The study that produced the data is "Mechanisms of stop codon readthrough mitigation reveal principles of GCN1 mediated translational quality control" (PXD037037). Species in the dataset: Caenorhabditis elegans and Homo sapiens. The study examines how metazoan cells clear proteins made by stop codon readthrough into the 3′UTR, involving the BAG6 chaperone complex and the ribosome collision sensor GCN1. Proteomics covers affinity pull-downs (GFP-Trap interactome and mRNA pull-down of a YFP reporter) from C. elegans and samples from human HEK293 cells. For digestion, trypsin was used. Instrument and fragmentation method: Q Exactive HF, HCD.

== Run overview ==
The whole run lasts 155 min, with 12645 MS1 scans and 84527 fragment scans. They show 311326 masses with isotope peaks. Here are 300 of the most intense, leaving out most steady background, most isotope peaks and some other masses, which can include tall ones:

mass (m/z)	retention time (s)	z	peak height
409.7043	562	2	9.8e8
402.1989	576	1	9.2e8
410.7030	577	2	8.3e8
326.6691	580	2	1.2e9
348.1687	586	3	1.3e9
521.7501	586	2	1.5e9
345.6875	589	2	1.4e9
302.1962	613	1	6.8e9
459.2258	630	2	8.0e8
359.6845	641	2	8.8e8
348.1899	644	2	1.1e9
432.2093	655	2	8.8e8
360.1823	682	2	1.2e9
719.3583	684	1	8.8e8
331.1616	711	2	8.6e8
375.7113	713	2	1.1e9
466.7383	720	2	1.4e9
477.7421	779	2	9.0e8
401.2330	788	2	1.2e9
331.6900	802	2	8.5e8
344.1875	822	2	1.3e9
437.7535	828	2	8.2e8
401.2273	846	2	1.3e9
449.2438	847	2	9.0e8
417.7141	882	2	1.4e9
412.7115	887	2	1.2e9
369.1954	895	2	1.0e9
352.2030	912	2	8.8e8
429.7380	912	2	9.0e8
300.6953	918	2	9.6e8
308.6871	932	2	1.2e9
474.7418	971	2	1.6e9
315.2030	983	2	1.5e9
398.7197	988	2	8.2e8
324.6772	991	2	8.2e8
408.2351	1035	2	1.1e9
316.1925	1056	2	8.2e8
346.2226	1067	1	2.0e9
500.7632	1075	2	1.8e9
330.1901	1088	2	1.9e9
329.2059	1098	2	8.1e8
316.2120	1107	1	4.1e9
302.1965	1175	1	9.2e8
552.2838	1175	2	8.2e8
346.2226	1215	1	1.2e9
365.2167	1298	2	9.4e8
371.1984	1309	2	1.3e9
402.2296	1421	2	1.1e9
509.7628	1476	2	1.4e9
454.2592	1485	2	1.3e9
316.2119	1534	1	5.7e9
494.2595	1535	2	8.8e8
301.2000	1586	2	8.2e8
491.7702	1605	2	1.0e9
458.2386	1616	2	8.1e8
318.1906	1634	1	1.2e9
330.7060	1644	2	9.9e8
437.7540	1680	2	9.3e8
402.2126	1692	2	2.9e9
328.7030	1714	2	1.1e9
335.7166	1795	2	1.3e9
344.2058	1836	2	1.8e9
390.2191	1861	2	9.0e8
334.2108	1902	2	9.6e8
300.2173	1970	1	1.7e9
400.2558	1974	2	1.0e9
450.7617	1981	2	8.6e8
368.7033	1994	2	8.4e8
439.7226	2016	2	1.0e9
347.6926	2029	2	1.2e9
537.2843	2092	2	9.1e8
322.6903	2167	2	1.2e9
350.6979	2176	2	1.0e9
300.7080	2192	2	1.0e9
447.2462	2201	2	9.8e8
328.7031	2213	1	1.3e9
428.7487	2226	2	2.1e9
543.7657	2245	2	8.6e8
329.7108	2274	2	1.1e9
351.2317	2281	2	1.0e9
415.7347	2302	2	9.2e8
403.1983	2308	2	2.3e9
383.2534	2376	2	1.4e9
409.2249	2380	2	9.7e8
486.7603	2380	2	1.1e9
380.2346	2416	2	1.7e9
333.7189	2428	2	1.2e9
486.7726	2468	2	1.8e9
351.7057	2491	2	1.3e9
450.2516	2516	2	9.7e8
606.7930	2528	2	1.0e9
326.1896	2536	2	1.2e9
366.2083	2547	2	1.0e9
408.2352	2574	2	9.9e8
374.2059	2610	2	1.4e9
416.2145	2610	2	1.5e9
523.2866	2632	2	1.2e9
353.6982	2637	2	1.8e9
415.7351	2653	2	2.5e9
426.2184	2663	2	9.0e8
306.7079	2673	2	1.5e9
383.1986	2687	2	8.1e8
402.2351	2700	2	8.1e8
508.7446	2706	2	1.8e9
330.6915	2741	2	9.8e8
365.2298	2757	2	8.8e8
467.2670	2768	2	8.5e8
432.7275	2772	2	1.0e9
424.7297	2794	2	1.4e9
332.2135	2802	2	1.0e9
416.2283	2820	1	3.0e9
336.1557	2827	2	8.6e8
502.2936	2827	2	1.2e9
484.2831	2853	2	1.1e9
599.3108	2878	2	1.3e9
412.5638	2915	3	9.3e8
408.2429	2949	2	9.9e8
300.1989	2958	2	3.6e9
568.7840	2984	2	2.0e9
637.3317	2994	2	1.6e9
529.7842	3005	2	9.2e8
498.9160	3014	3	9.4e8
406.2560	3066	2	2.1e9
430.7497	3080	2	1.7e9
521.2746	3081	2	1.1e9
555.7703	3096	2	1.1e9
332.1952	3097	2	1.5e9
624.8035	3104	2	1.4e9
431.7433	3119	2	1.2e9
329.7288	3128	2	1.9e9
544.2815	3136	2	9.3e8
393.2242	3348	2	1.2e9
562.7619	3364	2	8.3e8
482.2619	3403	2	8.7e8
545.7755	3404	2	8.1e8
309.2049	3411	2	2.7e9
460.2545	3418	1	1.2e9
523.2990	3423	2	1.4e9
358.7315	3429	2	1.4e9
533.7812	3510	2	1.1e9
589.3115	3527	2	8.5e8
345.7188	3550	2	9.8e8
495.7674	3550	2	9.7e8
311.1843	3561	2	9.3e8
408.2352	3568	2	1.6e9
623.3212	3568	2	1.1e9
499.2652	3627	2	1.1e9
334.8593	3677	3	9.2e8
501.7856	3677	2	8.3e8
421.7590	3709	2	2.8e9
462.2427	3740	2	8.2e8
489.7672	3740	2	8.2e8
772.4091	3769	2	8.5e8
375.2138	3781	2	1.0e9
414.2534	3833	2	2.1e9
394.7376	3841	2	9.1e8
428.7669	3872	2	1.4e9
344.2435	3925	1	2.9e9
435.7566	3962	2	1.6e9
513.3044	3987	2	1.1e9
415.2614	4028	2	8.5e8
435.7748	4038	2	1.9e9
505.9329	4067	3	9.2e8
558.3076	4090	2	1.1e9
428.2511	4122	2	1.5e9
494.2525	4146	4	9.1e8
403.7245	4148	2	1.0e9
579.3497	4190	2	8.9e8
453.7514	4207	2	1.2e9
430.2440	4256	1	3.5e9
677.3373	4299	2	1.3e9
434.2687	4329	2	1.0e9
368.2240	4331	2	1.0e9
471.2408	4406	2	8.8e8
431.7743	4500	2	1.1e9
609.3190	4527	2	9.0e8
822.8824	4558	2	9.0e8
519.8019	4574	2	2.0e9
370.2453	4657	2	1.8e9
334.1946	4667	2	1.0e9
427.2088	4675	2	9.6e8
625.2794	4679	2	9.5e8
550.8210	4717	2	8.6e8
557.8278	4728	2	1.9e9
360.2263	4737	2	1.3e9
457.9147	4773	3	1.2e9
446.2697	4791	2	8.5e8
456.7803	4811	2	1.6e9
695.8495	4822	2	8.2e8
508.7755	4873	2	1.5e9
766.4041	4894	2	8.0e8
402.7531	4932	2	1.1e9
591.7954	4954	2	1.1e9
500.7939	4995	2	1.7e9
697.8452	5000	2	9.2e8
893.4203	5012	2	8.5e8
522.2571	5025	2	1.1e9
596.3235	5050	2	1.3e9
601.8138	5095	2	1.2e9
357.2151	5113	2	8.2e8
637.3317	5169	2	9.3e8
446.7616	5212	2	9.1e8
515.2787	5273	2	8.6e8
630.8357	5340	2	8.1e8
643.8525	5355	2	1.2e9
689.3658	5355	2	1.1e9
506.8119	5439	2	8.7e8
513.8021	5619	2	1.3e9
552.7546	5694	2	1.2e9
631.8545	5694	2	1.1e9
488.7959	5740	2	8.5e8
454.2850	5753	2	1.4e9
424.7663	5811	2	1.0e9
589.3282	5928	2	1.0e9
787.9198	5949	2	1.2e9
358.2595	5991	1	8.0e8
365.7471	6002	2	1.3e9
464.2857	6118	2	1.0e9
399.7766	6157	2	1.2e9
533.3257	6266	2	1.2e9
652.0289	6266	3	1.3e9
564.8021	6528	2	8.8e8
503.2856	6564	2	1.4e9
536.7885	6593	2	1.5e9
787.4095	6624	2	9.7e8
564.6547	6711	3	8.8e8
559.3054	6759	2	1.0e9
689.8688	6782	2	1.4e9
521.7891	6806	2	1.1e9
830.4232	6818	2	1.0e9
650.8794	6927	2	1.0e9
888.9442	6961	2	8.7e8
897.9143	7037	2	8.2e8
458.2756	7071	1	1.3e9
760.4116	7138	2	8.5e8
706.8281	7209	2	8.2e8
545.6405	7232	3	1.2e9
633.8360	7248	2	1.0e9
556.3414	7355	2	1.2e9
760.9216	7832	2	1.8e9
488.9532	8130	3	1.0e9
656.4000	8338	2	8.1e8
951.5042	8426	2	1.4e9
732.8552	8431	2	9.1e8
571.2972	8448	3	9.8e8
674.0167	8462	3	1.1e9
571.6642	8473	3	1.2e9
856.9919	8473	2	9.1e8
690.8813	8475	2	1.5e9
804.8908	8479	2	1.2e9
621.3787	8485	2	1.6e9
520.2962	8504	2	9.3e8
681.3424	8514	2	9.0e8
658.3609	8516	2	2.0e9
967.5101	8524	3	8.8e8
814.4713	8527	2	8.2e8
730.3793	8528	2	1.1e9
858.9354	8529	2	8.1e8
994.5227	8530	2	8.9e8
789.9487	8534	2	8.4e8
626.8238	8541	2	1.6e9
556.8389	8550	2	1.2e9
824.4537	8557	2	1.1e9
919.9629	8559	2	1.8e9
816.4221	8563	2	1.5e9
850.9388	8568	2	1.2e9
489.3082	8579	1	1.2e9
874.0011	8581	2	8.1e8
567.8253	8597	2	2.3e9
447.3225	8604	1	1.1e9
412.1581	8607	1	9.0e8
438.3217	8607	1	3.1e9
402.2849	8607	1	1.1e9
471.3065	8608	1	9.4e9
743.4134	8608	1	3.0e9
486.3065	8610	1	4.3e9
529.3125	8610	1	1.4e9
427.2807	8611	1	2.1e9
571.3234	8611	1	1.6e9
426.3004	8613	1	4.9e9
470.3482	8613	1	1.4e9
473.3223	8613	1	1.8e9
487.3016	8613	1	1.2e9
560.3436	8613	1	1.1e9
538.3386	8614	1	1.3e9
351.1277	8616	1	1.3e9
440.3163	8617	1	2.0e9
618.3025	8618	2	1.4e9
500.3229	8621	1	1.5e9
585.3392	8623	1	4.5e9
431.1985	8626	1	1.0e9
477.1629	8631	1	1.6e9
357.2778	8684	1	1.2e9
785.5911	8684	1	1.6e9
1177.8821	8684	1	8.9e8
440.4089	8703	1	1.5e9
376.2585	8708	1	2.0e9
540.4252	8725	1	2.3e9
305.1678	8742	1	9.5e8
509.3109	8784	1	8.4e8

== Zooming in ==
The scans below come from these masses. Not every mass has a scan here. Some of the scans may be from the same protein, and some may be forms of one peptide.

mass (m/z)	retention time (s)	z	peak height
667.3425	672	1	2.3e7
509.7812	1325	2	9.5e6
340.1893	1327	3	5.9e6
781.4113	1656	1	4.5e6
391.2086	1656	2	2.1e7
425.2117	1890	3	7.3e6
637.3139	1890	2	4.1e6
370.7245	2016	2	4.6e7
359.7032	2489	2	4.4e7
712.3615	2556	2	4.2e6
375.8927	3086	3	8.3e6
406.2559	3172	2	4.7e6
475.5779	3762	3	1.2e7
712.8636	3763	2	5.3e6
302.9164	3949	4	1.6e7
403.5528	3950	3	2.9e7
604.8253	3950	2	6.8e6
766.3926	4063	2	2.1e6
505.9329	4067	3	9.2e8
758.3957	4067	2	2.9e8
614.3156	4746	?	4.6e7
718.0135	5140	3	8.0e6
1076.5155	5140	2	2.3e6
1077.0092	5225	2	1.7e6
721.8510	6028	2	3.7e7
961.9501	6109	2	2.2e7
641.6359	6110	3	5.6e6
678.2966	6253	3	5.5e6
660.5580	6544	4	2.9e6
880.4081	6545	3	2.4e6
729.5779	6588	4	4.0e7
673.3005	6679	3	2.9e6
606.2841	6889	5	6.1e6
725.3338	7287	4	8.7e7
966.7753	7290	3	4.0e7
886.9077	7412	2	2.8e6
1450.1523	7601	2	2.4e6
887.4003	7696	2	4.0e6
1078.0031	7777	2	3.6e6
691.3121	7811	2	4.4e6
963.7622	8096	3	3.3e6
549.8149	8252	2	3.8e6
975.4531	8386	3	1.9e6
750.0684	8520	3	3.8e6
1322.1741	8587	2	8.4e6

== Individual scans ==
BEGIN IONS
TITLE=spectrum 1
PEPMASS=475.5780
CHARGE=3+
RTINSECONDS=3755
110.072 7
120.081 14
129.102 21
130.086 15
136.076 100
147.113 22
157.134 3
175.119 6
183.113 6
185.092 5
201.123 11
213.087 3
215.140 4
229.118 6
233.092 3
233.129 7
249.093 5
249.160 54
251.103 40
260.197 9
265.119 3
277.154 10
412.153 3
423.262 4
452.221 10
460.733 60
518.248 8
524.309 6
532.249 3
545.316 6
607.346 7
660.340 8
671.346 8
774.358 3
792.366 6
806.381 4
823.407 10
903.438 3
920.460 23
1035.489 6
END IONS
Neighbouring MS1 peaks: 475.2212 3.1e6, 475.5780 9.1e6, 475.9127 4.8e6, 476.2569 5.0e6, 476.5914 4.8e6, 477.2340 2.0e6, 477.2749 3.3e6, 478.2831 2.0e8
Annotation: 136.076 immonium Y | 460.733 y7(2+) | 249.160 a2 | 920.460 y7 | 147.113 y1 | 129.102 y1-H2O | 130.086 y1-NH3 | 201.123 int ID-CO | 452.221 y7-NH3(2+) | 823.407 y6 | 277.154 b2 | 660.340 y5 | 518.248 y8(2+) | 1035.489 y8 | 229.118 int ID | 545.316 y4 | 185.092 int DP-CO | 806.381 y6-NH3 | 213.087 int DP | 774.358 int PYDRQN | 532.249 int PYDR | 903.438 y7-NH3
Top candidate: LYIDPYDRQNK 0.99

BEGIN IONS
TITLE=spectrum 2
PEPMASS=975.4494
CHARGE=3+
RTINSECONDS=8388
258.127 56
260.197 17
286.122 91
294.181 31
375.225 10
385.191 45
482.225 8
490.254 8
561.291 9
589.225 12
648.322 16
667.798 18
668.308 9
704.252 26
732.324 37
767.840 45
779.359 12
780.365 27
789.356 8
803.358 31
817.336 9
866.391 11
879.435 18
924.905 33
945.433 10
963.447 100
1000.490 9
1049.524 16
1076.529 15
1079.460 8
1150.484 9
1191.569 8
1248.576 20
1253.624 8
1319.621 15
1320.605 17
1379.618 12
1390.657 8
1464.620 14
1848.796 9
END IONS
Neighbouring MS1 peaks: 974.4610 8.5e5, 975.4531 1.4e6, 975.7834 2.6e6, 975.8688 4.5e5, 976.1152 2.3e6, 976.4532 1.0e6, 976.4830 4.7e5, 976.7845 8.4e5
Annotation: 963.447 y9 | 286.122 b2 | 258.127 a2 | 767.840 b13(2+) | 385.191 b3 | 732.324 b12(2+) | 924.905 b17(2+) | 803.358 b14(2+) | 1248.576 y12 | 667.798 b11(2+) | 260.197 y2 | 648.322 y6 | 1319.621 y13 | 1076.529 y10 | 589.225 int PSMSAD | 779.359 y7 | 866.391 y8 | 945.433 y9-H2O | 375.225 y3 | 561.291 y5 | 1848.796 b17 | 482.225 y9(2+) | 490.254 y4 | 1191.569 y11 | 1390.657 y14
Top candidate: [+26.0157]-VC[+57.0215]VFGDQHHLDEAAAGDIPSMSADDLK 0.90

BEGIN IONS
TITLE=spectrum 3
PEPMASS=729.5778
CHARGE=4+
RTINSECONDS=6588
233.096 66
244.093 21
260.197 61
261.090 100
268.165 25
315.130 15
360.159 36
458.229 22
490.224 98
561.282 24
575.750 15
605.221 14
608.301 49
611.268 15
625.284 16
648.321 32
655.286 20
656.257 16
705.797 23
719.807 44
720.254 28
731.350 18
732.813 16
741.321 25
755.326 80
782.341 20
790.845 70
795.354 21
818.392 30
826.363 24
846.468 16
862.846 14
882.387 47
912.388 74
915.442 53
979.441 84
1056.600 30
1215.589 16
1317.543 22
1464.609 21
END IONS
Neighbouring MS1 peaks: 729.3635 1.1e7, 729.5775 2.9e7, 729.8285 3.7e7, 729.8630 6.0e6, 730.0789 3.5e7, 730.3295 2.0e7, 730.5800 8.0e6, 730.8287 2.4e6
Annotation: no assignments
Top candidate: unidentified

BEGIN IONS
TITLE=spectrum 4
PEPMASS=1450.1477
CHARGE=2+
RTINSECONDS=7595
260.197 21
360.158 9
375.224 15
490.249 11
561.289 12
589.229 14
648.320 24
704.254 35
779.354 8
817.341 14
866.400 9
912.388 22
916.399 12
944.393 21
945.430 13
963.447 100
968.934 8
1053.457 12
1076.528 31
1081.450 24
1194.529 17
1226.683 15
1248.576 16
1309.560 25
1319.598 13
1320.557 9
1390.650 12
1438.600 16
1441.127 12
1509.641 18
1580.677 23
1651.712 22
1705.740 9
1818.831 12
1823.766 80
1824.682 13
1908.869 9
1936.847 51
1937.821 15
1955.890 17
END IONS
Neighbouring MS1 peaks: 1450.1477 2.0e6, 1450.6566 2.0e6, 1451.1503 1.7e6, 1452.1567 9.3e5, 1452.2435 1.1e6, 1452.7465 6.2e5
Annotation: 963.447 y9 | 1823.766 b17 | 1936.847 b18 | 1076.528 y10 | 1309.560 b11 | 1081.450 b9 | 648.320 y6 | 1580.677 b14 | 912.388 b17(2+) | 1651.712 b15 | 260.197 y2 | 944.393 b8 | 1509.641 b13 | 1194.529 b10 | 1955.890 y19 | 1438.600 b12 | 1248.576 y12 | 375.224 y3 | 589.229 int PSMSAD | 1319.598 y13 | 945.430 y9-H2O | 1053.457 a9 | 1441.127 precursor-H2O(2+) | 561.289 y5 | 1390.650 y14 | 1818.831 y18 | 916.399 a8 | 490.249 y4 | 1320.557 b25(2+) | 1705.740 y17 | 866.400 y8 | 968.934 b18(2+) | 779.354 y7
Top candidate: VC[+57.0215]VFGDQ[+0.9840]HHLDEAAAGDIPSMSADDLK 0.40

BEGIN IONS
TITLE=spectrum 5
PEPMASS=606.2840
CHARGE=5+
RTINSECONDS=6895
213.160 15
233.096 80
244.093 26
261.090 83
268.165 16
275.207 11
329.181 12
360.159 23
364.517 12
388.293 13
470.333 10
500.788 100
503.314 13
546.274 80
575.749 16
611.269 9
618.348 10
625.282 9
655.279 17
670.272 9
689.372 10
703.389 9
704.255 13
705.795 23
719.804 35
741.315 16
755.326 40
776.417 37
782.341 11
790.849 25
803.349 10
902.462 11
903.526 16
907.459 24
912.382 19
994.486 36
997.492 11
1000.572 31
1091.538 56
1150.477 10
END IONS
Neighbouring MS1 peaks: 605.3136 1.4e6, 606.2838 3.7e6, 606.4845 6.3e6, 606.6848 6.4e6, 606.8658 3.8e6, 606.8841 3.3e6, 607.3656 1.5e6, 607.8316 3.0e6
Annotation: no assignments
Top candidate: unassigned

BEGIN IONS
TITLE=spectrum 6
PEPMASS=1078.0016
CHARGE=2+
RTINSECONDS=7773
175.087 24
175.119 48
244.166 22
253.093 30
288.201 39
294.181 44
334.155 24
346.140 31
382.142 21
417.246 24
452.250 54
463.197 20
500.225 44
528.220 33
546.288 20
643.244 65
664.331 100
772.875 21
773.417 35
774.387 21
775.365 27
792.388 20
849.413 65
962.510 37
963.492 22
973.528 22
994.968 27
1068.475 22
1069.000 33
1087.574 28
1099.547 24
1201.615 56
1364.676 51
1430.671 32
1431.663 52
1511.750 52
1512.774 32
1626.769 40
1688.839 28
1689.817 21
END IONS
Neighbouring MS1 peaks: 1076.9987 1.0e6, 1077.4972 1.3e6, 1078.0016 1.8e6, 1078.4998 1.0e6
Annotation: 643.244 b6 | 1201.615 y10 | 1511.750 y12 | 1364.676 y11 | 175.119 y1 | 500.225 a5 | 1626.769 y13 | 288.201 y2 | 773.417 y6 | 528.220 b5 | 1069.000 precursor-NH3(2+) | 253.093 int DH | 1087.574 y9 | 417.246 y3 | 973.528 y8 | 1068.475 precursor-H2O(2+) | 546.288 y4
Top candidate: AGFDHDFYNNSINIEELR at M+1 0.99

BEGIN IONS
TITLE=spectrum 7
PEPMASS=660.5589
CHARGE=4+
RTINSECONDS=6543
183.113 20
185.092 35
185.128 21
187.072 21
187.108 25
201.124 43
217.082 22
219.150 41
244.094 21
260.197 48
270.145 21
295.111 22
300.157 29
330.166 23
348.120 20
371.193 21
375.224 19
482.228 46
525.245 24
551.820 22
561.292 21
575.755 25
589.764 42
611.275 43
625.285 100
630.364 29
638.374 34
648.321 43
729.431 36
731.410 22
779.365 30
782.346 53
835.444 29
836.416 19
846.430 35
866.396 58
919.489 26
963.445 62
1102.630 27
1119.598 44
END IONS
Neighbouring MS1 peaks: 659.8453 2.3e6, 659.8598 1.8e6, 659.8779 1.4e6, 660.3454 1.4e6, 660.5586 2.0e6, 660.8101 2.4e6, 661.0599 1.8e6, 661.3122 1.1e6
Relative to scan 2, the neutral mass is about 285.12 Da lighter. Recurring here: scan 2's y2, y3, y5, y6, y7, y8, y9 and y9(2+). Shifted by that mass, divided by the ion's charge: that scan's b11(2+) to 525.245 (b9(2+) here), b12(2+) to 589.764 (b10(2+) here), b13(2+) to 625.285 (b11(2+) here), b17(2+) to 782.346 (b15(2+) here).
Annotation: 625.285 b11(2+) | 963.445 y9 | 866.396 y8 | 782.346 b15(2+) | 260.197 y2 | 482.228 y9(2+) | 648.321 y6 | 589.764 b10(2+) | 219.150 a2 | 185.092 int PS | 779.365 y7 | 525.245 b9(2+) | 187.072 int AD | 244.094 int DQ | 561.292 y5 | 375.224 y3
Top candidate: VFGDQHHLDEAAAGDIPSMSADDLK 0.90

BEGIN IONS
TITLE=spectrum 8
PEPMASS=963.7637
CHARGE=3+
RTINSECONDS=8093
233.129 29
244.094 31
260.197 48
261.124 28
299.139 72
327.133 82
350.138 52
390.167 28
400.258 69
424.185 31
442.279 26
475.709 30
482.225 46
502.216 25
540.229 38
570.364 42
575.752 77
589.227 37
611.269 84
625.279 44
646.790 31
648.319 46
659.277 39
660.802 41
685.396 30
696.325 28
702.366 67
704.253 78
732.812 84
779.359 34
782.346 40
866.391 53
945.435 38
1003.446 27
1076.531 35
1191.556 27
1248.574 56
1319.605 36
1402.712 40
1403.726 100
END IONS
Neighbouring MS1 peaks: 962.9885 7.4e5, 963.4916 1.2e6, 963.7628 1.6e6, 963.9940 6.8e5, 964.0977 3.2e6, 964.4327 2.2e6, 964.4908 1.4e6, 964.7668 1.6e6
Annotation: 1248.574 y12 | 866.391 y8 | 350.138 b3 | 260.197 y2 | 482.225 y9(2+) | 648.319 y6 | 945.435 y9-H2O | 589.227 int PSMSAD | 1319.605 y13 | 1076.531 y10 | 779.359 y7 | 244.094 int AGD | 1003.446 b19-H2O(2+) | 1191.556 y11
Top candidate: VC[+47.9847]VFGDQHHLDEAAAGDIPSMSADDLK 0.40

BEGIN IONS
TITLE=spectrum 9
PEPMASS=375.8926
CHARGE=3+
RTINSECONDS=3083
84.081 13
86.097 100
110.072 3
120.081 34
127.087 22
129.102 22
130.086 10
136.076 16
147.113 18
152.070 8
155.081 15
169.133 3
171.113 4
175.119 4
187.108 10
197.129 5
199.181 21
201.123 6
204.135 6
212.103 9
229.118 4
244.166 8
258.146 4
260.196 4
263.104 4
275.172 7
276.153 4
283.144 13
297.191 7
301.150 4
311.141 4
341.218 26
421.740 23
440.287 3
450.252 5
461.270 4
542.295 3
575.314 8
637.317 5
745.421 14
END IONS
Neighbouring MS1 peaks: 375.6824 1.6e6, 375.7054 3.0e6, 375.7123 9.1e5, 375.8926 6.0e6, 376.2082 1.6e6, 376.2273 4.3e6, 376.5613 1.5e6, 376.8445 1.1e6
Annotation: 86.097 immonium L/I | 421.740 y8(2+) | 129.102 y1-H2O | 127.087 int GP-CO | 199.181 a2 | 147.113 y1 | 155.081 int GP | 745.421 y7 | 84.081 immonium K-NH3 | 187.108 y2-NH3 | 130.086 y1-NH3 | 212.103 int GPG | 575.314 y5 | 275.172 y3 | 204.135 y2 | 450.252 y9(2+) | 301.150 int NK[+58.0055] | 258.146 y3-NH3 | 461.270 y4 | 171.113 int LG
Top candidate: ILGPGLNK[+58.0055]AGK 0.75

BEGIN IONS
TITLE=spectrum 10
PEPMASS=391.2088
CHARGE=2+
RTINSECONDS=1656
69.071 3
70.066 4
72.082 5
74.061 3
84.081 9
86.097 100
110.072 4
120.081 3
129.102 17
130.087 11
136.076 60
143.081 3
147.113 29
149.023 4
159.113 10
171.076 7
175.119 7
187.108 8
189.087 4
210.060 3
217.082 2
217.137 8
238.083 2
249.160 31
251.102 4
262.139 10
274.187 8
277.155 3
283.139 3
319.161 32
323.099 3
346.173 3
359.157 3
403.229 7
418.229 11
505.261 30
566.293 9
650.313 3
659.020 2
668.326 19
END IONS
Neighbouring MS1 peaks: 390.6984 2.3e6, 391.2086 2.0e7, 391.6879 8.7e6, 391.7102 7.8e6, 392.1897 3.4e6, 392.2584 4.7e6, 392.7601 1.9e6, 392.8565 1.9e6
Annotation: 86.097 immonium L/I | 136.076 immonium Y | 319.161 y3 | 249.160 a2 | 505.261 y5 | 147.113 y1 | 668.326 y6 | 129.102 y1-H2O | 130.087 y1-NH3 | 418.229 y4 | 262.139 y2 | 159.113 int SV-CO | 84.081 immonium K-NH3 | 187.108 int SV | 72.082 immonium V | 251.102 int YS | 650.313 y6-H2O | 359.157 int SVGD | 346.173 b3-H2O | 277.155 b2
Top candidate: IYSVGDK 0.98

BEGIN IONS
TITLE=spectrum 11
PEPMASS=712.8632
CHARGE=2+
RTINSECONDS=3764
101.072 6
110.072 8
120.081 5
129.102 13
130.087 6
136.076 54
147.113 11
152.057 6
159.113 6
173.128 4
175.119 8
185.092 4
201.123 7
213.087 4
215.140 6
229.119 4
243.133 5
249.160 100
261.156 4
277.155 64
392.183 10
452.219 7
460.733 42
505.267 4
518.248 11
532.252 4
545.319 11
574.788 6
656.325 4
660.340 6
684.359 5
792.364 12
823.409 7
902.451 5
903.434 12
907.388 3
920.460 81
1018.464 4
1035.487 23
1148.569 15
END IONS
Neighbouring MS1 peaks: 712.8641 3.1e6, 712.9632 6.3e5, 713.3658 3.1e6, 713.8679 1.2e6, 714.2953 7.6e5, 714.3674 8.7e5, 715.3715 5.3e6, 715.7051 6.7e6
Same neutral mass as scan 1, at another charge and at about the same time. The peaks in common include that scan's y1, y4, y5, y6, y7, y7(2+), y8 and y8(2+).
Annotation: 249.160 a2 | 920.460 y7 | 277.155 b2 | 136.076 immonium Y | 460.733 y7(2+) | 1035.487 y8 | 1148.569 y9 | 129.102 y1-H2O | 903.434 y7-NH3 | 545.319 y4 | 147.113 y1 | 518.248 y8(2+) | 392.183 int YID | 201.123 int ID-CO | 452.219 y7-NH3(2+) | 823.409 y6 | 130.087 y1-NH3 | 574.788 y9(2+) | 101.072 immonium Q | 660.340 y5 | 902.451 y7-H2O | 229.119 int ID | 656.325 y10(2+) | 1018.464 y8-NH3 | 213.087 int DP | 505.267 b4 | 261.156 y2 | 532.252 int PYDR | 185.092 int DP-CO
Top candidate: LYIDPYDRQNK 0.99

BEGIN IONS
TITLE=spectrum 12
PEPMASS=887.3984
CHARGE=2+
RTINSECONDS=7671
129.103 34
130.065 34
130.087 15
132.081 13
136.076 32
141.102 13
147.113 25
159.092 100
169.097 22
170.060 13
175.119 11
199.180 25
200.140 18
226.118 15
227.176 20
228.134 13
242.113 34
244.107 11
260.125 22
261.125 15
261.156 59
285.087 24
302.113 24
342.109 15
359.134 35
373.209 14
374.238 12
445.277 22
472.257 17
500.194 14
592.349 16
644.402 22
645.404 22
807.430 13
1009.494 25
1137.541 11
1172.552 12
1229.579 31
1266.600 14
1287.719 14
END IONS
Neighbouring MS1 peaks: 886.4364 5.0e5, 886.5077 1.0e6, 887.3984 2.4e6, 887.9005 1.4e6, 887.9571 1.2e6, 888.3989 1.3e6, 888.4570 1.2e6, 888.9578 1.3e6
Annotation: 159.092 immonium W | 261.156 y2 | 359.134 b3 | 129.103 y1-H2O | 136.076 immonium Y | 1229.579 y11 | 1009.494 y9 | 147.113 y1 | 285.087 b2-NH3 | 302.113 b2 | 445.277 y4 | 200.140 int IN-CO | 592.349 y5 | 130.087 y1-NH3 | 342.109 b3-NH3 | 228.134 int IN | 807.430 y7 | 374.238 y3 | 1172.552 y10 | 244.107 int GW
Top candidate: WN[+0.9840]GWGYSDSQFAINK 0.98

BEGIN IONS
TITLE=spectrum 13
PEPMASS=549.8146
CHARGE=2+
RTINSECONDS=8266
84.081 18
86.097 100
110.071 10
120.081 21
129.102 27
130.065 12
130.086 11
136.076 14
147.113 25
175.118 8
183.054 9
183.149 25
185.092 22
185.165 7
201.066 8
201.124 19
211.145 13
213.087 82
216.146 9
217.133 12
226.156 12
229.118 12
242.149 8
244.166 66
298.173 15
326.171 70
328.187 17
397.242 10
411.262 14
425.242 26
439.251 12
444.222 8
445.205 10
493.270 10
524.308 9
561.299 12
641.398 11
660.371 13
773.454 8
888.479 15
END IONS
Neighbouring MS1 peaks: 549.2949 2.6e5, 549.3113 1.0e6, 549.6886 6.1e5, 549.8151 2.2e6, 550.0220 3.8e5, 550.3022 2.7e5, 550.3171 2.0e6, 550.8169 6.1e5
Annotation: 86.097 immonium L/I | 213.087 int PD | 326.171 b3 | 244.166 y2 | 129.102 y1-H2O | 425.242 int PDIV | 183.149 a2 | 147.113 y1 | 185.092 int PD-CO | 201.124 int DI-CO | 84.081 immonium K-NH3 | 328.187 int DIV | 888.479 y7 | 298.173 a3 | 411.262 a4 | 211.145 b2 | 660.371 y5 | 226.156 y2-H2O | 229.118 int DI | 439.251 b4 | 561.299 y4 | 130.086 y1-NH3 | 493.270 y8(2+) | 445.205 y3-NH3 | 524.308 int PDIVV | 773.454 y6 | 444.222 y3-H2O
Top candidate: LPDIVVW[+31.9898]PK 0.90

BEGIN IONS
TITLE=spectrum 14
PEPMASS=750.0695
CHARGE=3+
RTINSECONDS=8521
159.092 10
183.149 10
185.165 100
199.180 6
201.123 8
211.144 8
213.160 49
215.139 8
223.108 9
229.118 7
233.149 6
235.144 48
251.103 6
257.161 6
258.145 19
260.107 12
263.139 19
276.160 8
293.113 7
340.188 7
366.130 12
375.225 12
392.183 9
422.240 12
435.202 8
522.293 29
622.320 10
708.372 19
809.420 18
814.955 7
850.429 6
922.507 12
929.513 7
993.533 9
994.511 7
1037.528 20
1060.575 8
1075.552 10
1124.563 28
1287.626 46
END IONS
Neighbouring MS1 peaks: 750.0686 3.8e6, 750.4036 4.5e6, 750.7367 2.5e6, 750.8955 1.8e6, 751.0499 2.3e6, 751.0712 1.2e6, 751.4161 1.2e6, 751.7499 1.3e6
Annotation: 235.144 a2 | 263.139 b2 | 258.145 y2-NH3 | 422.240 y3 | 1075.552 b9 | 622.320 y5 | 993.533 y17(2+) | 392.183 b3 | 1060.575 y9 | 340.188 int ELP | 814.955 y14(2+) | 257.161 y2-H2O | 850.429 y7
Top candidate: VYELDGLRELPLEVAEFQK 0.90

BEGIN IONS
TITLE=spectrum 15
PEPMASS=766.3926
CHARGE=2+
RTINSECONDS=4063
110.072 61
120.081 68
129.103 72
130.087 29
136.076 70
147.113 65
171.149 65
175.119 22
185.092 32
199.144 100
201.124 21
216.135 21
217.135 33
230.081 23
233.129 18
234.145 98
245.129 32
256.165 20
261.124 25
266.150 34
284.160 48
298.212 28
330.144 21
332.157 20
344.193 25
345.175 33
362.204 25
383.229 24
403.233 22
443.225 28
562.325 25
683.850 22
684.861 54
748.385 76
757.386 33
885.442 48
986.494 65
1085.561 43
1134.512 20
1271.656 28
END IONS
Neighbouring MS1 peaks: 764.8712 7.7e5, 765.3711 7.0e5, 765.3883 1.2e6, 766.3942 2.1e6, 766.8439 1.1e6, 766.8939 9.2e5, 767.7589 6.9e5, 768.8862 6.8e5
Annotation: 199.144 int VV | 234.145 y2 | 748.385 y7 | 129.103 y1-H2O | 120.081 immonium F | 986.494 y9 | 171.149 int VV-CO | 147.113 y1 | 110.072 immonium H | 885.442 y8 | 1085.561 y10 | 757.386 precursor-H2O(2+) | 345.175 y3-NH3 | 130.087 y1-NH3 | 443.225 y8(2+) | 1271.656 y12 | 261.124 b2 | 344.193 y3-H2O | 362.204 y3 | 562.325 y5 | 683.850 y13-H2O(2+) | 201.124 int VT | 216.135 y2-H2O | 330.144 b3-H2O | 233.129 a2
Top candidate: FP[+15.9949]SVVTHGESLQSK 0.40

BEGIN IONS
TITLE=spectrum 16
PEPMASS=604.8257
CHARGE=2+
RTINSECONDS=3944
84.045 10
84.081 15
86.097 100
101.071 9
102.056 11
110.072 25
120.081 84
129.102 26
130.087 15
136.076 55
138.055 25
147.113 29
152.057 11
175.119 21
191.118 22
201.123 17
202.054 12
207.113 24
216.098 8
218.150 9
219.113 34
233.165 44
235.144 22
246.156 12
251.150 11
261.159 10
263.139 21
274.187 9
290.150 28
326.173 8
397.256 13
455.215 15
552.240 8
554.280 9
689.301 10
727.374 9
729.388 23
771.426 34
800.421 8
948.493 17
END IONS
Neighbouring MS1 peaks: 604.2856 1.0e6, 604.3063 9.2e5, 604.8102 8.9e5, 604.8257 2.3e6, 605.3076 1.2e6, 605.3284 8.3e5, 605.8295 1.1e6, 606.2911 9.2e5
Annotation: 86.097 immonium L/I | 120.081 immonium F | 233.165 a2 | 147.113 y1 | 129.102 y1-H2O | 110.072 immonium H | 948.493 y8 | 84.081 immonium K-NH3 | 130.087 y1-NH3 | 397.256 y3 | 261.159 b2
Top candidate: LFDADLHHIK 0.90

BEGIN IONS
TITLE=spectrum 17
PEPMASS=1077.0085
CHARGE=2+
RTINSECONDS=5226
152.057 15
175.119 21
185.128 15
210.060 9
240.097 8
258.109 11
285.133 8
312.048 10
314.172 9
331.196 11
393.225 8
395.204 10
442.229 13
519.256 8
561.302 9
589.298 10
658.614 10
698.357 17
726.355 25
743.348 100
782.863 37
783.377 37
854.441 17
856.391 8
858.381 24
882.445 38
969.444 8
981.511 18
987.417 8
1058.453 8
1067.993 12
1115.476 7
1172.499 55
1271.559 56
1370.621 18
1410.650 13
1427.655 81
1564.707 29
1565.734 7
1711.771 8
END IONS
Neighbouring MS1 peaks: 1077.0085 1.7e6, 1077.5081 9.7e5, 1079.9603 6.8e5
Annotation: 743.348 y6 | 1427.655 y14 | 1271.559 y12 | 1172.499 y11 | 882.445 b8 | 782.863 y15(2+) | 783.377 b7 | 1564.707 y15 | 726.355 b6 | 858.381 y7 | 175.119 y1 | 981.511 b9 | 1370.621 y13 | 698.357 a6 | 185.128 b2 | 1410.650 b14 | 442.229 b4 | 1067.993 precursor-H2O(2+) | 258.109 int EQ | 589.298 b5 | 395.204 y3 | 314.172 b3 | 561.302 a5 | 240.097 int EQ-H2O | 987.417 y8 | 393.225 int HGVV | 285.133 int FH | 1711.771 y16 | 1058.453 y9 | 856.391 y16(2+) | 1115.476 y10
Top candidate: LAEQFHGVVGGAEN[+0.9840]GQYGYR 0.99

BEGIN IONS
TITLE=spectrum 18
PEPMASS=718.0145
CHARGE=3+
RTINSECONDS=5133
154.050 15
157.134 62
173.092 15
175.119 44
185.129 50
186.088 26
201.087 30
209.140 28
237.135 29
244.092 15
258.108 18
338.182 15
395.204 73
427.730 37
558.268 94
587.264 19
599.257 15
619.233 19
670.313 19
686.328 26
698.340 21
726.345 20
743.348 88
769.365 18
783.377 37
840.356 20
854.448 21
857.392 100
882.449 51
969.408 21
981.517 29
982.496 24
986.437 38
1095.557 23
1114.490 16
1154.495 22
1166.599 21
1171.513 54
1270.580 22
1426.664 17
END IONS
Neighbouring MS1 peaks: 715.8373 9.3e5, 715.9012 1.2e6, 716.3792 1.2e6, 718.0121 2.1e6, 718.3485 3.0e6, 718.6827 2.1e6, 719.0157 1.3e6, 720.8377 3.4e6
Compared with scan 17, this peptide measures about 0.98 Da lighter. Shared peaks include scan 17's b2, b7, b8, b9, y1, y3 and y6. Moved by the same mass: scan 17's y7 to 857.392, y8 to 986.437, y10 to 1114.490, y11 to 1171.513, y12 to 1270.580.
Annotation: 857.392 y7 | 558.268 y4 | 743.348 y6 | 395.204 y3 | 157.134 a2 | 1171.513 y11 | 882.449 b8 | 185.129 b2 | 175.119 y1 | 986.437 y8 | 783.377 b7 | 201.087 int AE | 981.517 b9 | 186.088 int GQ | 686.328 y5 | 1095.557 b11 | 1270.580 y12 | 1154.495 y11-NH3 | 1166.599 b12 | 854.448 a8 | 969.408 y8-NH3 | 840.356 y7-NH3 | 258.108 int EQ | 1426.664 y14 | 1114.490 y10 | 244.092 int EN | 338.182 y2 | 173.092 int AE-CO
Top candidate: LAEQFHGVVGGAENGQYGYR 0.99

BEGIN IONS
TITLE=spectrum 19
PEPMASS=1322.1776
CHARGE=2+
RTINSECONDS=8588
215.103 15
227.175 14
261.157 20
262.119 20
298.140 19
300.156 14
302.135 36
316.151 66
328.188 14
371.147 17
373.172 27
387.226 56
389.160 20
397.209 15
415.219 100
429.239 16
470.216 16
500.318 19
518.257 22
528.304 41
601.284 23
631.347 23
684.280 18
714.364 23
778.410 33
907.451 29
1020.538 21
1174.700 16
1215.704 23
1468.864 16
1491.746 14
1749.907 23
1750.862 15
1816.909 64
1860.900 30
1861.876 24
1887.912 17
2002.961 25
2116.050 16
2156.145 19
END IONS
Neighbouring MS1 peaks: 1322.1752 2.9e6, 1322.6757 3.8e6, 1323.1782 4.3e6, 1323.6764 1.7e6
Annotation: 415.219 b4 | 316.151 b3 | 1816.909 y15 | 387.226 a4 | 528.304 b5 | 302.135 int SDV | 778.410 y6 | 907.451 y7 | 373.172 y3-NH3 | 2002.961 y17 | 631.347 y5 | 518.257 y4 | 1020.538 y8 | 261.157 y2 | 298.140 b3-H2O | 684.280 int PVENED | 2116.050 y18 | 215.103 int DV | 397.209 b4-H2O | 328.188 int DVI | 300.156 int IDA | 1491.746 y12 | 227.175 int II
Top candidate: LSDVIIDAPVENEDIIEFLQENK 0.99

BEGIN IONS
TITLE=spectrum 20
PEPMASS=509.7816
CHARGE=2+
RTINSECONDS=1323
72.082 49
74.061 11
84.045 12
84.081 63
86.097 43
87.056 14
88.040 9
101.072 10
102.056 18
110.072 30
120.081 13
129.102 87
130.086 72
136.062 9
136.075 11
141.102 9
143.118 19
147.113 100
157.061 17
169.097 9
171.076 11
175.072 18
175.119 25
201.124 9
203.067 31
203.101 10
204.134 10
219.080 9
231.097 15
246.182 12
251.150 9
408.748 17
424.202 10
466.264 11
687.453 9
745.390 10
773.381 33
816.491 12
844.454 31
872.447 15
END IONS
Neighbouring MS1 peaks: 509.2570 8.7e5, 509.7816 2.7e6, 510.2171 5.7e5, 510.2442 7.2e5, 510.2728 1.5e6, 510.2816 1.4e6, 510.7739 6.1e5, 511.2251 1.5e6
Annotation: 147.113 y1 | 129.102 y1-H2O | 130.086 y1-NH3 | 84.081 immonium K-NH3 | 72.082 immonium V | 86.097 immonium L/I | 773.381 b7 | 203.067 b2 | 844.454 a8 | 175.072 a2 | 102.056 immonium E | 408.748 y7(2+) | 872.447 b8 | 246.182 y2 | 84.045 immonium E-H2O | 816.491 y7 | 466.264 y8(2+) | 74.061 immonium T | 88.040 immonium D | 201.124 y4-NH3(2+) | 687.453 y6
Top candidate: SDEIRATVK 0.99

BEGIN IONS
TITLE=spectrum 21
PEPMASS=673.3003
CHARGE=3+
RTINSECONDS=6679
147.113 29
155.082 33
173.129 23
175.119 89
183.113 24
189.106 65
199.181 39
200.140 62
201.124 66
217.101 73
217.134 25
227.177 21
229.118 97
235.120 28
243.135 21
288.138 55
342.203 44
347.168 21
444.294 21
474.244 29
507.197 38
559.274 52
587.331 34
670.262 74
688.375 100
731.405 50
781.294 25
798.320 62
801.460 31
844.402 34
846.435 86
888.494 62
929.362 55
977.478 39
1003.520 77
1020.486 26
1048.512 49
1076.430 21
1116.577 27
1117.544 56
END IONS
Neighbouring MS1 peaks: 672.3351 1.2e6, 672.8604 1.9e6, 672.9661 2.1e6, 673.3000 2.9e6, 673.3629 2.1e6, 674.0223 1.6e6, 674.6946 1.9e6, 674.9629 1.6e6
Annotation: 175.119 y1 | 670.262 y5 | 798.320 y6 | 929.362 y7 | 507.197 y4 | 844.402 b7 | 781.294 y6-NH3 | 1076.430 y8 | 347.168 y3
Top candidate: MTPHTIYPFMQYC[+57.0215]GDR at M+1 0.99

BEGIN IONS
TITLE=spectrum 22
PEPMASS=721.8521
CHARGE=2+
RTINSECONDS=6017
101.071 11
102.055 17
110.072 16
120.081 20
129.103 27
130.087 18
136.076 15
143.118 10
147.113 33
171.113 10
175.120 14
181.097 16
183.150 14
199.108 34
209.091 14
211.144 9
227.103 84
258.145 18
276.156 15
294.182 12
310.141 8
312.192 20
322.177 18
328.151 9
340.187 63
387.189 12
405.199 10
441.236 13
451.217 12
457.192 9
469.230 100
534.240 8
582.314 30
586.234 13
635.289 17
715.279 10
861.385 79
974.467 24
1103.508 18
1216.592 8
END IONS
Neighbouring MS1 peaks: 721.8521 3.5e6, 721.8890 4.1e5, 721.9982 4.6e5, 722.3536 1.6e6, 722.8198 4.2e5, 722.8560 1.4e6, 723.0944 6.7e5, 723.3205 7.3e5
Annotation: no assignments
Top candidate: no reliable match

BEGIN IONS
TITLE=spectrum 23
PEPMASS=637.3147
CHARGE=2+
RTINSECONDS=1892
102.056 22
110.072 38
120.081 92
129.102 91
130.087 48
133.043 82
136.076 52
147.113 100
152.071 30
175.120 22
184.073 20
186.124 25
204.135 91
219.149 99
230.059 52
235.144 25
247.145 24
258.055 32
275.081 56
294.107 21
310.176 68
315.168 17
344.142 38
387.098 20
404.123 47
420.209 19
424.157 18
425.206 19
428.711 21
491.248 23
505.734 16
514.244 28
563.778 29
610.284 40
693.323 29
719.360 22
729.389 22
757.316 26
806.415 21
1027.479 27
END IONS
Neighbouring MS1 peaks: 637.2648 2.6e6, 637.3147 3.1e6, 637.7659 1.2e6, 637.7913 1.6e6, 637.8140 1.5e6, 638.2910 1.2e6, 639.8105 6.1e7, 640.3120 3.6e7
Annotation: 147.113 y1 | 219.149 a2 | 120.081 immonium F | 204.135 y2 | 129.102 y1-H2O | 130.087 y1-NH3 | 110.072 immonium H | 563.778 y11(2+) | 514.244 y10(2+) | 1027.479 y10 | 186.124 y2-H2O | 247.145 b2 | 491.248 y5 | 102.056 immonium E | 719.360 y7 | 428.711 y8(2+) | 420.209 y4 | 424.157 int GNHD | 315.168 y3-H2O | 505.734 y10-NH3(2+)
Top candidate: FVGNHDIASEGK 0.99

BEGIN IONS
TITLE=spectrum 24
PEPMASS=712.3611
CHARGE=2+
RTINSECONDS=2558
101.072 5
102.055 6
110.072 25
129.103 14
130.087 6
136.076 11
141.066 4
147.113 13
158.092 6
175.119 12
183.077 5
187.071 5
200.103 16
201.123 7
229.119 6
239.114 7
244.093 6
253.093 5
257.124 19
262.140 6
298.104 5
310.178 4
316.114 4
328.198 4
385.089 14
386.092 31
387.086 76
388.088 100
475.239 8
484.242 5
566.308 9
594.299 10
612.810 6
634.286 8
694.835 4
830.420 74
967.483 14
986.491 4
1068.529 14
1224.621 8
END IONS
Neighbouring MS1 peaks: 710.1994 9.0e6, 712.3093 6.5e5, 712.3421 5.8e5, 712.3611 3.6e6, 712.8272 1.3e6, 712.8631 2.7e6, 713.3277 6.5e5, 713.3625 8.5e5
Annotation: 830.420 y7 | 110.072 immonium H | 257.124 b3 | 200.103 b2 | 967.483 y8 | 1068.529 y9 | 175.119 y1 | 594.299 b6 | 566.308 a6 | 1224.621 y11 | 239.114 b3-H2O | 612.810 y11(2+) | 158.092 y1-NH3 | 101.072 immonium Q | 484.242 y8(2+) | 183.077 b2-NH3
Top candidate: AQGVTHPVLAN[+0.9840]C[+57.0215]R 0.70

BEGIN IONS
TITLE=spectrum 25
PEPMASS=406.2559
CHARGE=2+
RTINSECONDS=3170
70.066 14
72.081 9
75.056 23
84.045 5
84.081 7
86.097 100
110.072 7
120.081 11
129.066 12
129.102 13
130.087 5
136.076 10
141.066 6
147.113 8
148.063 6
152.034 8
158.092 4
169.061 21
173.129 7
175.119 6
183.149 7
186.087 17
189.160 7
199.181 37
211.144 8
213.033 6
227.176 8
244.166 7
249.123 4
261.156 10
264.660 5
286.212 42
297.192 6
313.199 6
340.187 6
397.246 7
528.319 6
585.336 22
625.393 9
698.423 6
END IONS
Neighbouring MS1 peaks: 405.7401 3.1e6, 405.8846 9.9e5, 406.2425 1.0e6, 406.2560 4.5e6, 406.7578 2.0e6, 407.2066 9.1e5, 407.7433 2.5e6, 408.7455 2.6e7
Annotation: 86.097 immonium L/I | 199.181 a2 | 585.336 y6 | 70.066 immonium P | 129.102 y1-H2O | 261.156 y2 | 147.113 y1 | 227.176 b2 | 84.081 immonium K-NH3 | 698.423 y7 | 528.319 y5 | 130.087 y1-NH3 | 264.660 y5(2+)
Top candidate: ILGPGLNK 0.99

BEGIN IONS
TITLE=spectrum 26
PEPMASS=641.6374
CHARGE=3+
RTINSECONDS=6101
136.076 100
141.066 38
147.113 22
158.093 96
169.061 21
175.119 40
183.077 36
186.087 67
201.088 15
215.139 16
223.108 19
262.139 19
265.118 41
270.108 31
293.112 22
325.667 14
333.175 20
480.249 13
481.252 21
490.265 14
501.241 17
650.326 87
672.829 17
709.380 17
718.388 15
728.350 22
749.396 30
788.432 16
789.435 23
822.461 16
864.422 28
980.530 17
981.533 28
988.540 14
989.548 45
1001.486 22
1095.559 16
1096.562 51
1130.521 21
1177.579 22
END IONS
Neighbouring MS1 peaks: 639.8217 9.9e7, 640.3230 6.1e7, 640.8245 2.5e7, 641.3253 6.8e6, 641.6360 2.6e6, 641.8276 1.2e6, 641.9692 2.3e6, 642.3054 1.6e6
Annotation: 136.076 immonium Y | 158.093 y1-NH3 | 650.326 y5 | 175.119 y1 | 183.077 b2-H2O | 270.108 b3-H2O | 749.396 y6 | 864.422 y7 | 1001.486 y8 | 728.350 y12-NH3(2+) | 1130.521 y9 | 501.241 y8(2+) | 672.829 y11(2+) | 215.139 int TI | 201.088 b2 | 325.667 y5(2+)
Top candidate: [+42.0106]-SASYQTIEHDVPQSYR 0.99

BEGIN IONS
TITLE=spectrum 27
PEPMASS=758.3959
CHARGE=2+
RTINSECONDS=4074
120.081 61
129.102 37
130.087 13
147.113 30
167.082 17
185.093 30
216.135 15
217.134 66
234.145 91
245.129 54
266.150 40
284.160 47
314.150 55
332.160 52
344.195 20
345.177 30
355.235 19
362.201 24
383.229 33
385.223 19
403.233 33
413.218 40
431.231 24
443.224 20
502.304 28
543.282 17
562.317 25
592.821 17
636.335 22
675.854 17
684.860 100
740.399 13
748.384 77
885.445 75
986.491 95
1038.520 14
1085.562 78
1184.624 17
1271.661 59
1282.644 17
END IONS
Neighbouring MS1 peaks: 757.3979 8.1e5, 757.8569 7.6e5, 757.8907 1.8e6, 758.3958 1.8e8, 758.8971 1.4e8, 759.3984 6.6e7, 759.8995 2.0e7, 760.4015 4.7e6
Annotation: 684.860 y13(2+) | 986.491 y9 | 234.145 y2 | 1085.562 y10 | 748.384 y7 | 885.445 y8 | 217.134 a2 | 120.081 immonium F | 1271.661 y12 | 314.150 b3-H2O | 245.129 b2 | 332.160 b3 | 284.160 int PSV | 413.218 b8(2+) | 266.150 int PSV-H2O | 129.102 y1-H2O | 383.229 int PSVV | 403.233 a4 | 185.093 int PS | 345.177 y3-NH3 | 147.113 y1 | 562.317 y5 | 431.231 b4 | 362.201 y3 | 636.335 y12(2+) | 344.195 y3-H2O | 443.224 y8(2+) | 592.821 y11(2+) | 1184.624 y11 | 1282.644 b12 | 675.854 y13-H2O(2+) | 543.282 y10(2+) | 167.082 int PS-H2O | 216.135 y2-H2O | 130.087 y1-NH3
Top candidate: FPSVVTHGESLQSK 0.99

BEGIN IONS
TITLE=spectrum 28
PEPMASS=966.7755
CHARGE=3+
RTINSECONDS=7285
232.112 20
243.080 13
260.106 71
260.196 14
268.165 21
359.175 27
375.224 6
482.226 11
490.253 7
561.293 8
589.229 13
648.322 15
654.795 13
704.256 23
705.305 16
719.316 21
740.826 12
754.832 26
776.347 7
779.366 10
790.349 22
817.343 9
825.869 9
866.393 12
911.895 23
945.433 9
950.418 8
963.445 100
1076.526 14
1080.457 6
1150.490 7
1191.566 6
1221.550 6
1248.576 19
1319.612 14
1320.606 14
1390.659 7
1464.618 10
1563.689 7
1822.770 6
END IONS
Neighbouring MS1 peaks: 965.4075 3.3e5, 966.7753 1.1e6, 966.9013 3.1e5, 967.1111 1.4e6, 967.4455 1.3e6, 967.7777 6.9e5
Against scan 2, this peptide measures about 26.02 Da lighter. Shared peaks include that scan's y8, y9, y9(2+), y10, y11, y12, y13 and y14. Shifted by that mass, divided by the ion's charge: that scan's b2 to 260.106, b3 to 359.175, b11(2+) to 654.795, b12(2+) to 719.316, b13(2+) to 754.832.
Annotation: 963.445 y9 | 260.106 b2 | 359.175 b3 | 754.832 b13(2+) | 911.895 b17(2+) | 790.349 b14(2+) | 719.316 b12(2+) | 232.112 a2 | 1248.576 y12 | 648.322 y6 | 260.196 y2 | 1320.606 y13 M+1 | 1076.526 y10 | 1319.612 y13 | 589.229 int PSMSAD | 654.795 b11(2+) | 866.393 y8 | 482.226 y9(2+) | 779.366 y7 | 945.433 y9-H2O | 825.869 b15(2+) | 561.293 y5 | 490.253 y4 | 1390.659 y14 | 375.224 y3 | 1822.770 b17 | 1191.566 y11 | 1080.457 b9
Top candidate: VC[+57.0215]VFGDQHHLDEAAAGDIPSMSADDLK 0.99

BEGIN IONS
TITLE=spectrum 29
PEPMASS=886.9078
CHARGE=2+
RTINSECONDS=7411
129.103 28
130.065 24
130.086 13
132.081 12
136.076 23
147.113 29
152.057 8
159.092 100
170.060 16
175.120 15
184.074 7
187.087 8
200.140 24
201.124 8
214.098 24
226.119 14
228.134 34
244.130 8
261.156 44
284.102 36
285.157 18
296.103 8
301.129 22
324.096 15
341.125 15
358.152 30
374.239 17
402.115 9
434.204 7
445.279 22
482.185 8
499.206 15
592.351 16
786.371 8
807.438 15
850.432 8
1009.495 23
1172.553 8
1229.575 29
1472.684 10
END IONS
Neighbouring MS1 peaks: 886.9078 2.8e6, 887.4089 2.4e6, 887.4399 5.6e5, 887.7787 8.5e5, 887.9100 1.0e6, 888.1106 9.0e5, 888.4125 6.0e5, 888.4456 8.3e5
Compared with scan 12, the neutral mass is about 0.98 Da lighter. Recurring here: scan 12's y2, y3, y4, y5, y7, y9, y10 and y11. Moved by the same mass: that scan's b2 to 301.129, b3 to 358.152.
Annotation: 159.092 immonium W | 261.156 y2 | 284.102 b2-NH3 | 228.134 int IN | 358.152 b3 | 147.113 y1 | 1229.575 y11 | 129.103 y1-H2O | 200.140 int IN-CO | 1009.495 y9 | 136.076 immonium Y | 445.279 y4 | 301.129 b2 | 374.239 y3 | 592.351 y5 | 807.438 y7 | 341.125 b3-NH3 | 130.086 y1-NH3 | 1472.684 y13 | 1172.553 y10 | 244.130 y2-NH3 | 434.204 int SQFA
Top candidate: WNGWGYSDSQFAINK 0.99

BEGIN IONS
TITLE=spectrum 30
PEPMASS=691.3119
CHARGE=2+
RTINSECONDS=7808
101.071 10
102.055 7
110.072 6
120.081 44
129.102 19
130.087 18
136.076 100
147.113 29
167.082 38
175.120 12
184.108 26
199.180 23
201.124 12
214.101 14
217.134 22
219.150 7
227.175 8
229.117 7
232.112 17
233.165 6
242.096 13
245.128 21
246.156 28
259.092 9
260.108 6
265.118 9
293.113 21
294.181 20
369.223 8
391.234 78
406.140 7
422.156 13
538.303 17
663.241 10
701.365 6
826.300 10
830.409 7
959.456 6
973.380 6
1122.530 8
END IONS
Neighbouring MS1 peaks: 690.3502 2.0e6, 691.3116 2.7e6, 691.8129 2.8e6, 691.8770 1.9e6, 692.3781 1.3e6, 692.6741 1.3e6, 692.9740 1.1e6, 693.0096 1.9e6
Annotation: 136.076 immonium Y | 391.234 y3 | 120.081 immonium F | 147.113 y1 | 217.134 int FP-CO | 293.113 int YE | 245.128 int FP | 294.181 y2 | 129.102 y1-H2O | 130.087 y1-NH3 | 232.112 a2 | 538.303 y4 | 422.156 int YEE | 242.096 b2-H2O | 101.071 a1 | 663.241 b5-H2O | 826.300 b6-H2O | 265.118 int YE-CO | 259.092 int EE | 1122.530 y8 | 830.409 y6 | 406.140 b3-NH3 | 102.055 immonium E | 959.456 y7 | 260.108 b2 | 701.365 y5 | 973.380 b7-H2O
Top candidate: QMYEEYFPFK 0.99

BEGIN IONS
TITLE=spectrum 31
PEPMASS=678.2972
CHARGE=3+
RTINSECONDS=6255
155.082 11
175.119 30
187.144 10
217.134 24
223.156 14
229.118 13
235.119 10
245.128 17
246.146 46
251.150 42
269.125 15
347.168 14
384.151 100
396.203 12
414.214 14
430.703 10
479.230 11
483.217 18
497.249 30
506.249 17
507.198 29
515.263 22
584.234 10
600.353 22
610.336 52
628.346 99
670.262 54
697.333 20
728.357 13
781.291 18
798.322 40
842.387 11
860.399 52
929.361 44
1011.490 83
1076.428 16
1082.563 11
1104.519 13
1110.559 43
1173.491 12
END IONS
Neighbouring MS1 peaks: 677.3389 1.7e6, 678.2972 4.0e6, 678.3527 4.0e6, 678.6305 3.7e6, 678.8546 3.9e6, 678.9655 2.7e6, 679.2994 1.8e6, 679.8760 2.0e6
Annotation: 670.262 y5 | 860.399 b7 | 929.361 y7 | 798.322 y6 | 175.119 y1 | 507.198 y4 | 515.263 int HTIY | 697.333 b6 | 781.291 y6-NH3 | 1076.428 y8 | 347.168 y3 | 1104.519 b9 | 1173.491 y9 | 479.230 b8(2+) | 842.387 b7-H2O | 430.703 b7(2+)
Top candidate: M[+15.9949]TPHTIYPFMQYC[+57.0215]GDR 0.99

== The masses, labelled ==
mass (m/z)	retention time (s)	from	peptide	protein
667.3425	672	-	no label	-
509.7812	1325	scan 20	SDEIRATVK	rpl-10a
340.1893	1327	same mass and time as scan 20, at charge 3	SDEIRATVK	rpl-10a
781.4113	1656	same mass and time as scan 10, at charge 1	IYSVGDK	eelo-2
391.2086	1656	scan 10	IYSVGDK	eelo-2
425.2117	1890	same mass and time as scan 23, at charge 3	FVGNHDIASEGK	mrps-34
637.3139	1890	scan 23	FVGNHDIASEGK	mrps-34
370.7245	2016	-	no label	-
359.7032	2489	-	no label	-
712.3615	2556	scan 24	AQGVTHPVLAN[+0.9840]C[+57.0215]R (uncertain)	ads-1, if the peptide is right
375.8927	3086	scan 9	ILGPGLNK[+58.0055]AGK (uncertain)	rpl-10a (or a close relative), if the peptide is right
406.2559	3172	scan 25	ILGPGLNK	rpl-10a (or a close relative)
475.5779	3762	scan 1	LYIDPYDRQNK	eelo-2
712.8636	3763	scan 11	LYIDPYDRQNK	eelo-2
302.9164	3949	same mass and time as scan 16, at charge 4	LFDADLHHIK	eelo-2
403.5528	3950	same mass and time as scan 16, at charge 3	LFDADLHHIK	eelo-2
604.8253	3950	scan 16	LFDADLHHIK	eelo-2
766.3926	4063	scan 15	FP[+15.9949]SVVTHGESLQSK (only a guess)	rpl-10a, if the peptide is right
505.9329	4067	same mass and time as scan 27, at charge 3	FPSVVTHGESLQSK	rpl-10a
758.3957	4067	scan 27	FPSVVTHGESLQSK	rpl-10a
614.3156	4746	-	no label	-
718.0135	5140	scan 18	LAEQFHGVVGGAENGQYGYR	ads-1
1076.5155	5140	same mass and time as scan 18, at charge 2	LAEQFHGVVGGAENGQYGYR	ads-1
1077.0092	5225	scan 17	LAEQFHGVVGGAEN[+0.9840]GQYGYR	ads-1
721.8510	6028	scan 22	no label	-
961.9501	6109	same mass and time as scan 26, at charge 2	[+42.0106]-SASYQTIEHDVPQSYR	ads-1
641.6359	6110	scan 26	[+42.0106]-SASYQTIEHDVPQSYR	ads-1
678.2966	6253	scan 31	M[+15.9949]TPHTIYPFMQYC[+57.0215]GDR	eelo-2
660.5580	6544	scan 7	VFGDQHHLDEAAAGDIPSMSADDLK	rpl-10a
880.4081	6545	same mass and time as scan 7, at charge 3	VFGDQHHLDEAAAGDIPSMSADDLK	rpl-10a
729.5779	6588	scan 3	no label	-
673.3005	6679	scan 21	MTPHTIYPFMQYC[+57.0215]GDR at M+1	eelo-2
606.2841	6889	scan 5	no label	-
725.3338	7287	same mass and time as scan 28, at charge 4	VC[+57.0215]VFGDQHHLDEAAAGDIPSMSADDLK	rpl-10a
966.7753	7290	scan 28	VC[+57.0215]VFGDQHHLDEAAAGDIPSMSADDLK	rpl-10a
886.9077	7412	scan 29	WNGWGYSDSQFAINK	ads-1
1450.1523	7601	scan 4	VC[+57.0215]VFGDQ[+0.9840]HHLDEAAAGDIPSMSADDLK (only a guess)	rpl-10a, if the peptide is right
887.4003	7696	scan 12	WN[+0.9840]GWGYSDSQFAINK	ads-1
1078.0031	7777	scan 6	AGFDHDFYNNSINIEELR at M+1	eelo-2
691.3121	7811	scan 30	QMYEEYFPFK	eelo-2
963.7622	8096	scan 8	VC[+47.9847]VFGDQHHLDEAAAGDIPSMSADDLK (only a guess)	rpl-10a, if the peptide is right
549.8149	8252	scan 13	LPDIVVW[+31.9898]PK	ads-1
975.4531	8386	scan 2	[+26.0157]-VC[+57.0215]VFGDQHHLDEAAAGDIPSMSADDLK	rpl-10a
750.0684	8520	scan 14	VYELDGLRELPLEVAEFQK	ubh-4
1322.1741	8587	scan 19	LSDVIIDAPVENEDIIEFLQENK	ads-1

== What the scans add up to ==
- Scans 1, 6, 10, 11, 16, 21, 30 and 31: 6 peptides of Peptidase M3A/M3B catalytic domain-containing protein (eelo-2, O62512). These scans cover residues 158-167, 290-305, 319-336, 469-475, 484-494 and 657-666 of its 772 residues.
- Scans 2, 7, 20, 25, 27 and 28: 5 peptides of Large ribosomal subunit protein uL1 (rpl-10a, Q9N4I4). These scans cover residues 64-90, 122-129 and 133-155 of its 216 residues. 1 of the peptides could also come from a close relative. Scans 4, 8, 9 and 15 may belong here too.
- Scans 12, 13, 17, 18, 19, 26 and 29: 5 peptides of Alkyldihydroxyacetonephosphate synthase (ads-1, O45218). These scans cover residues 2-17, 23-37, 79-101, 134-142 and 416-435 of its 597 residues. Scan 24 may belong here too.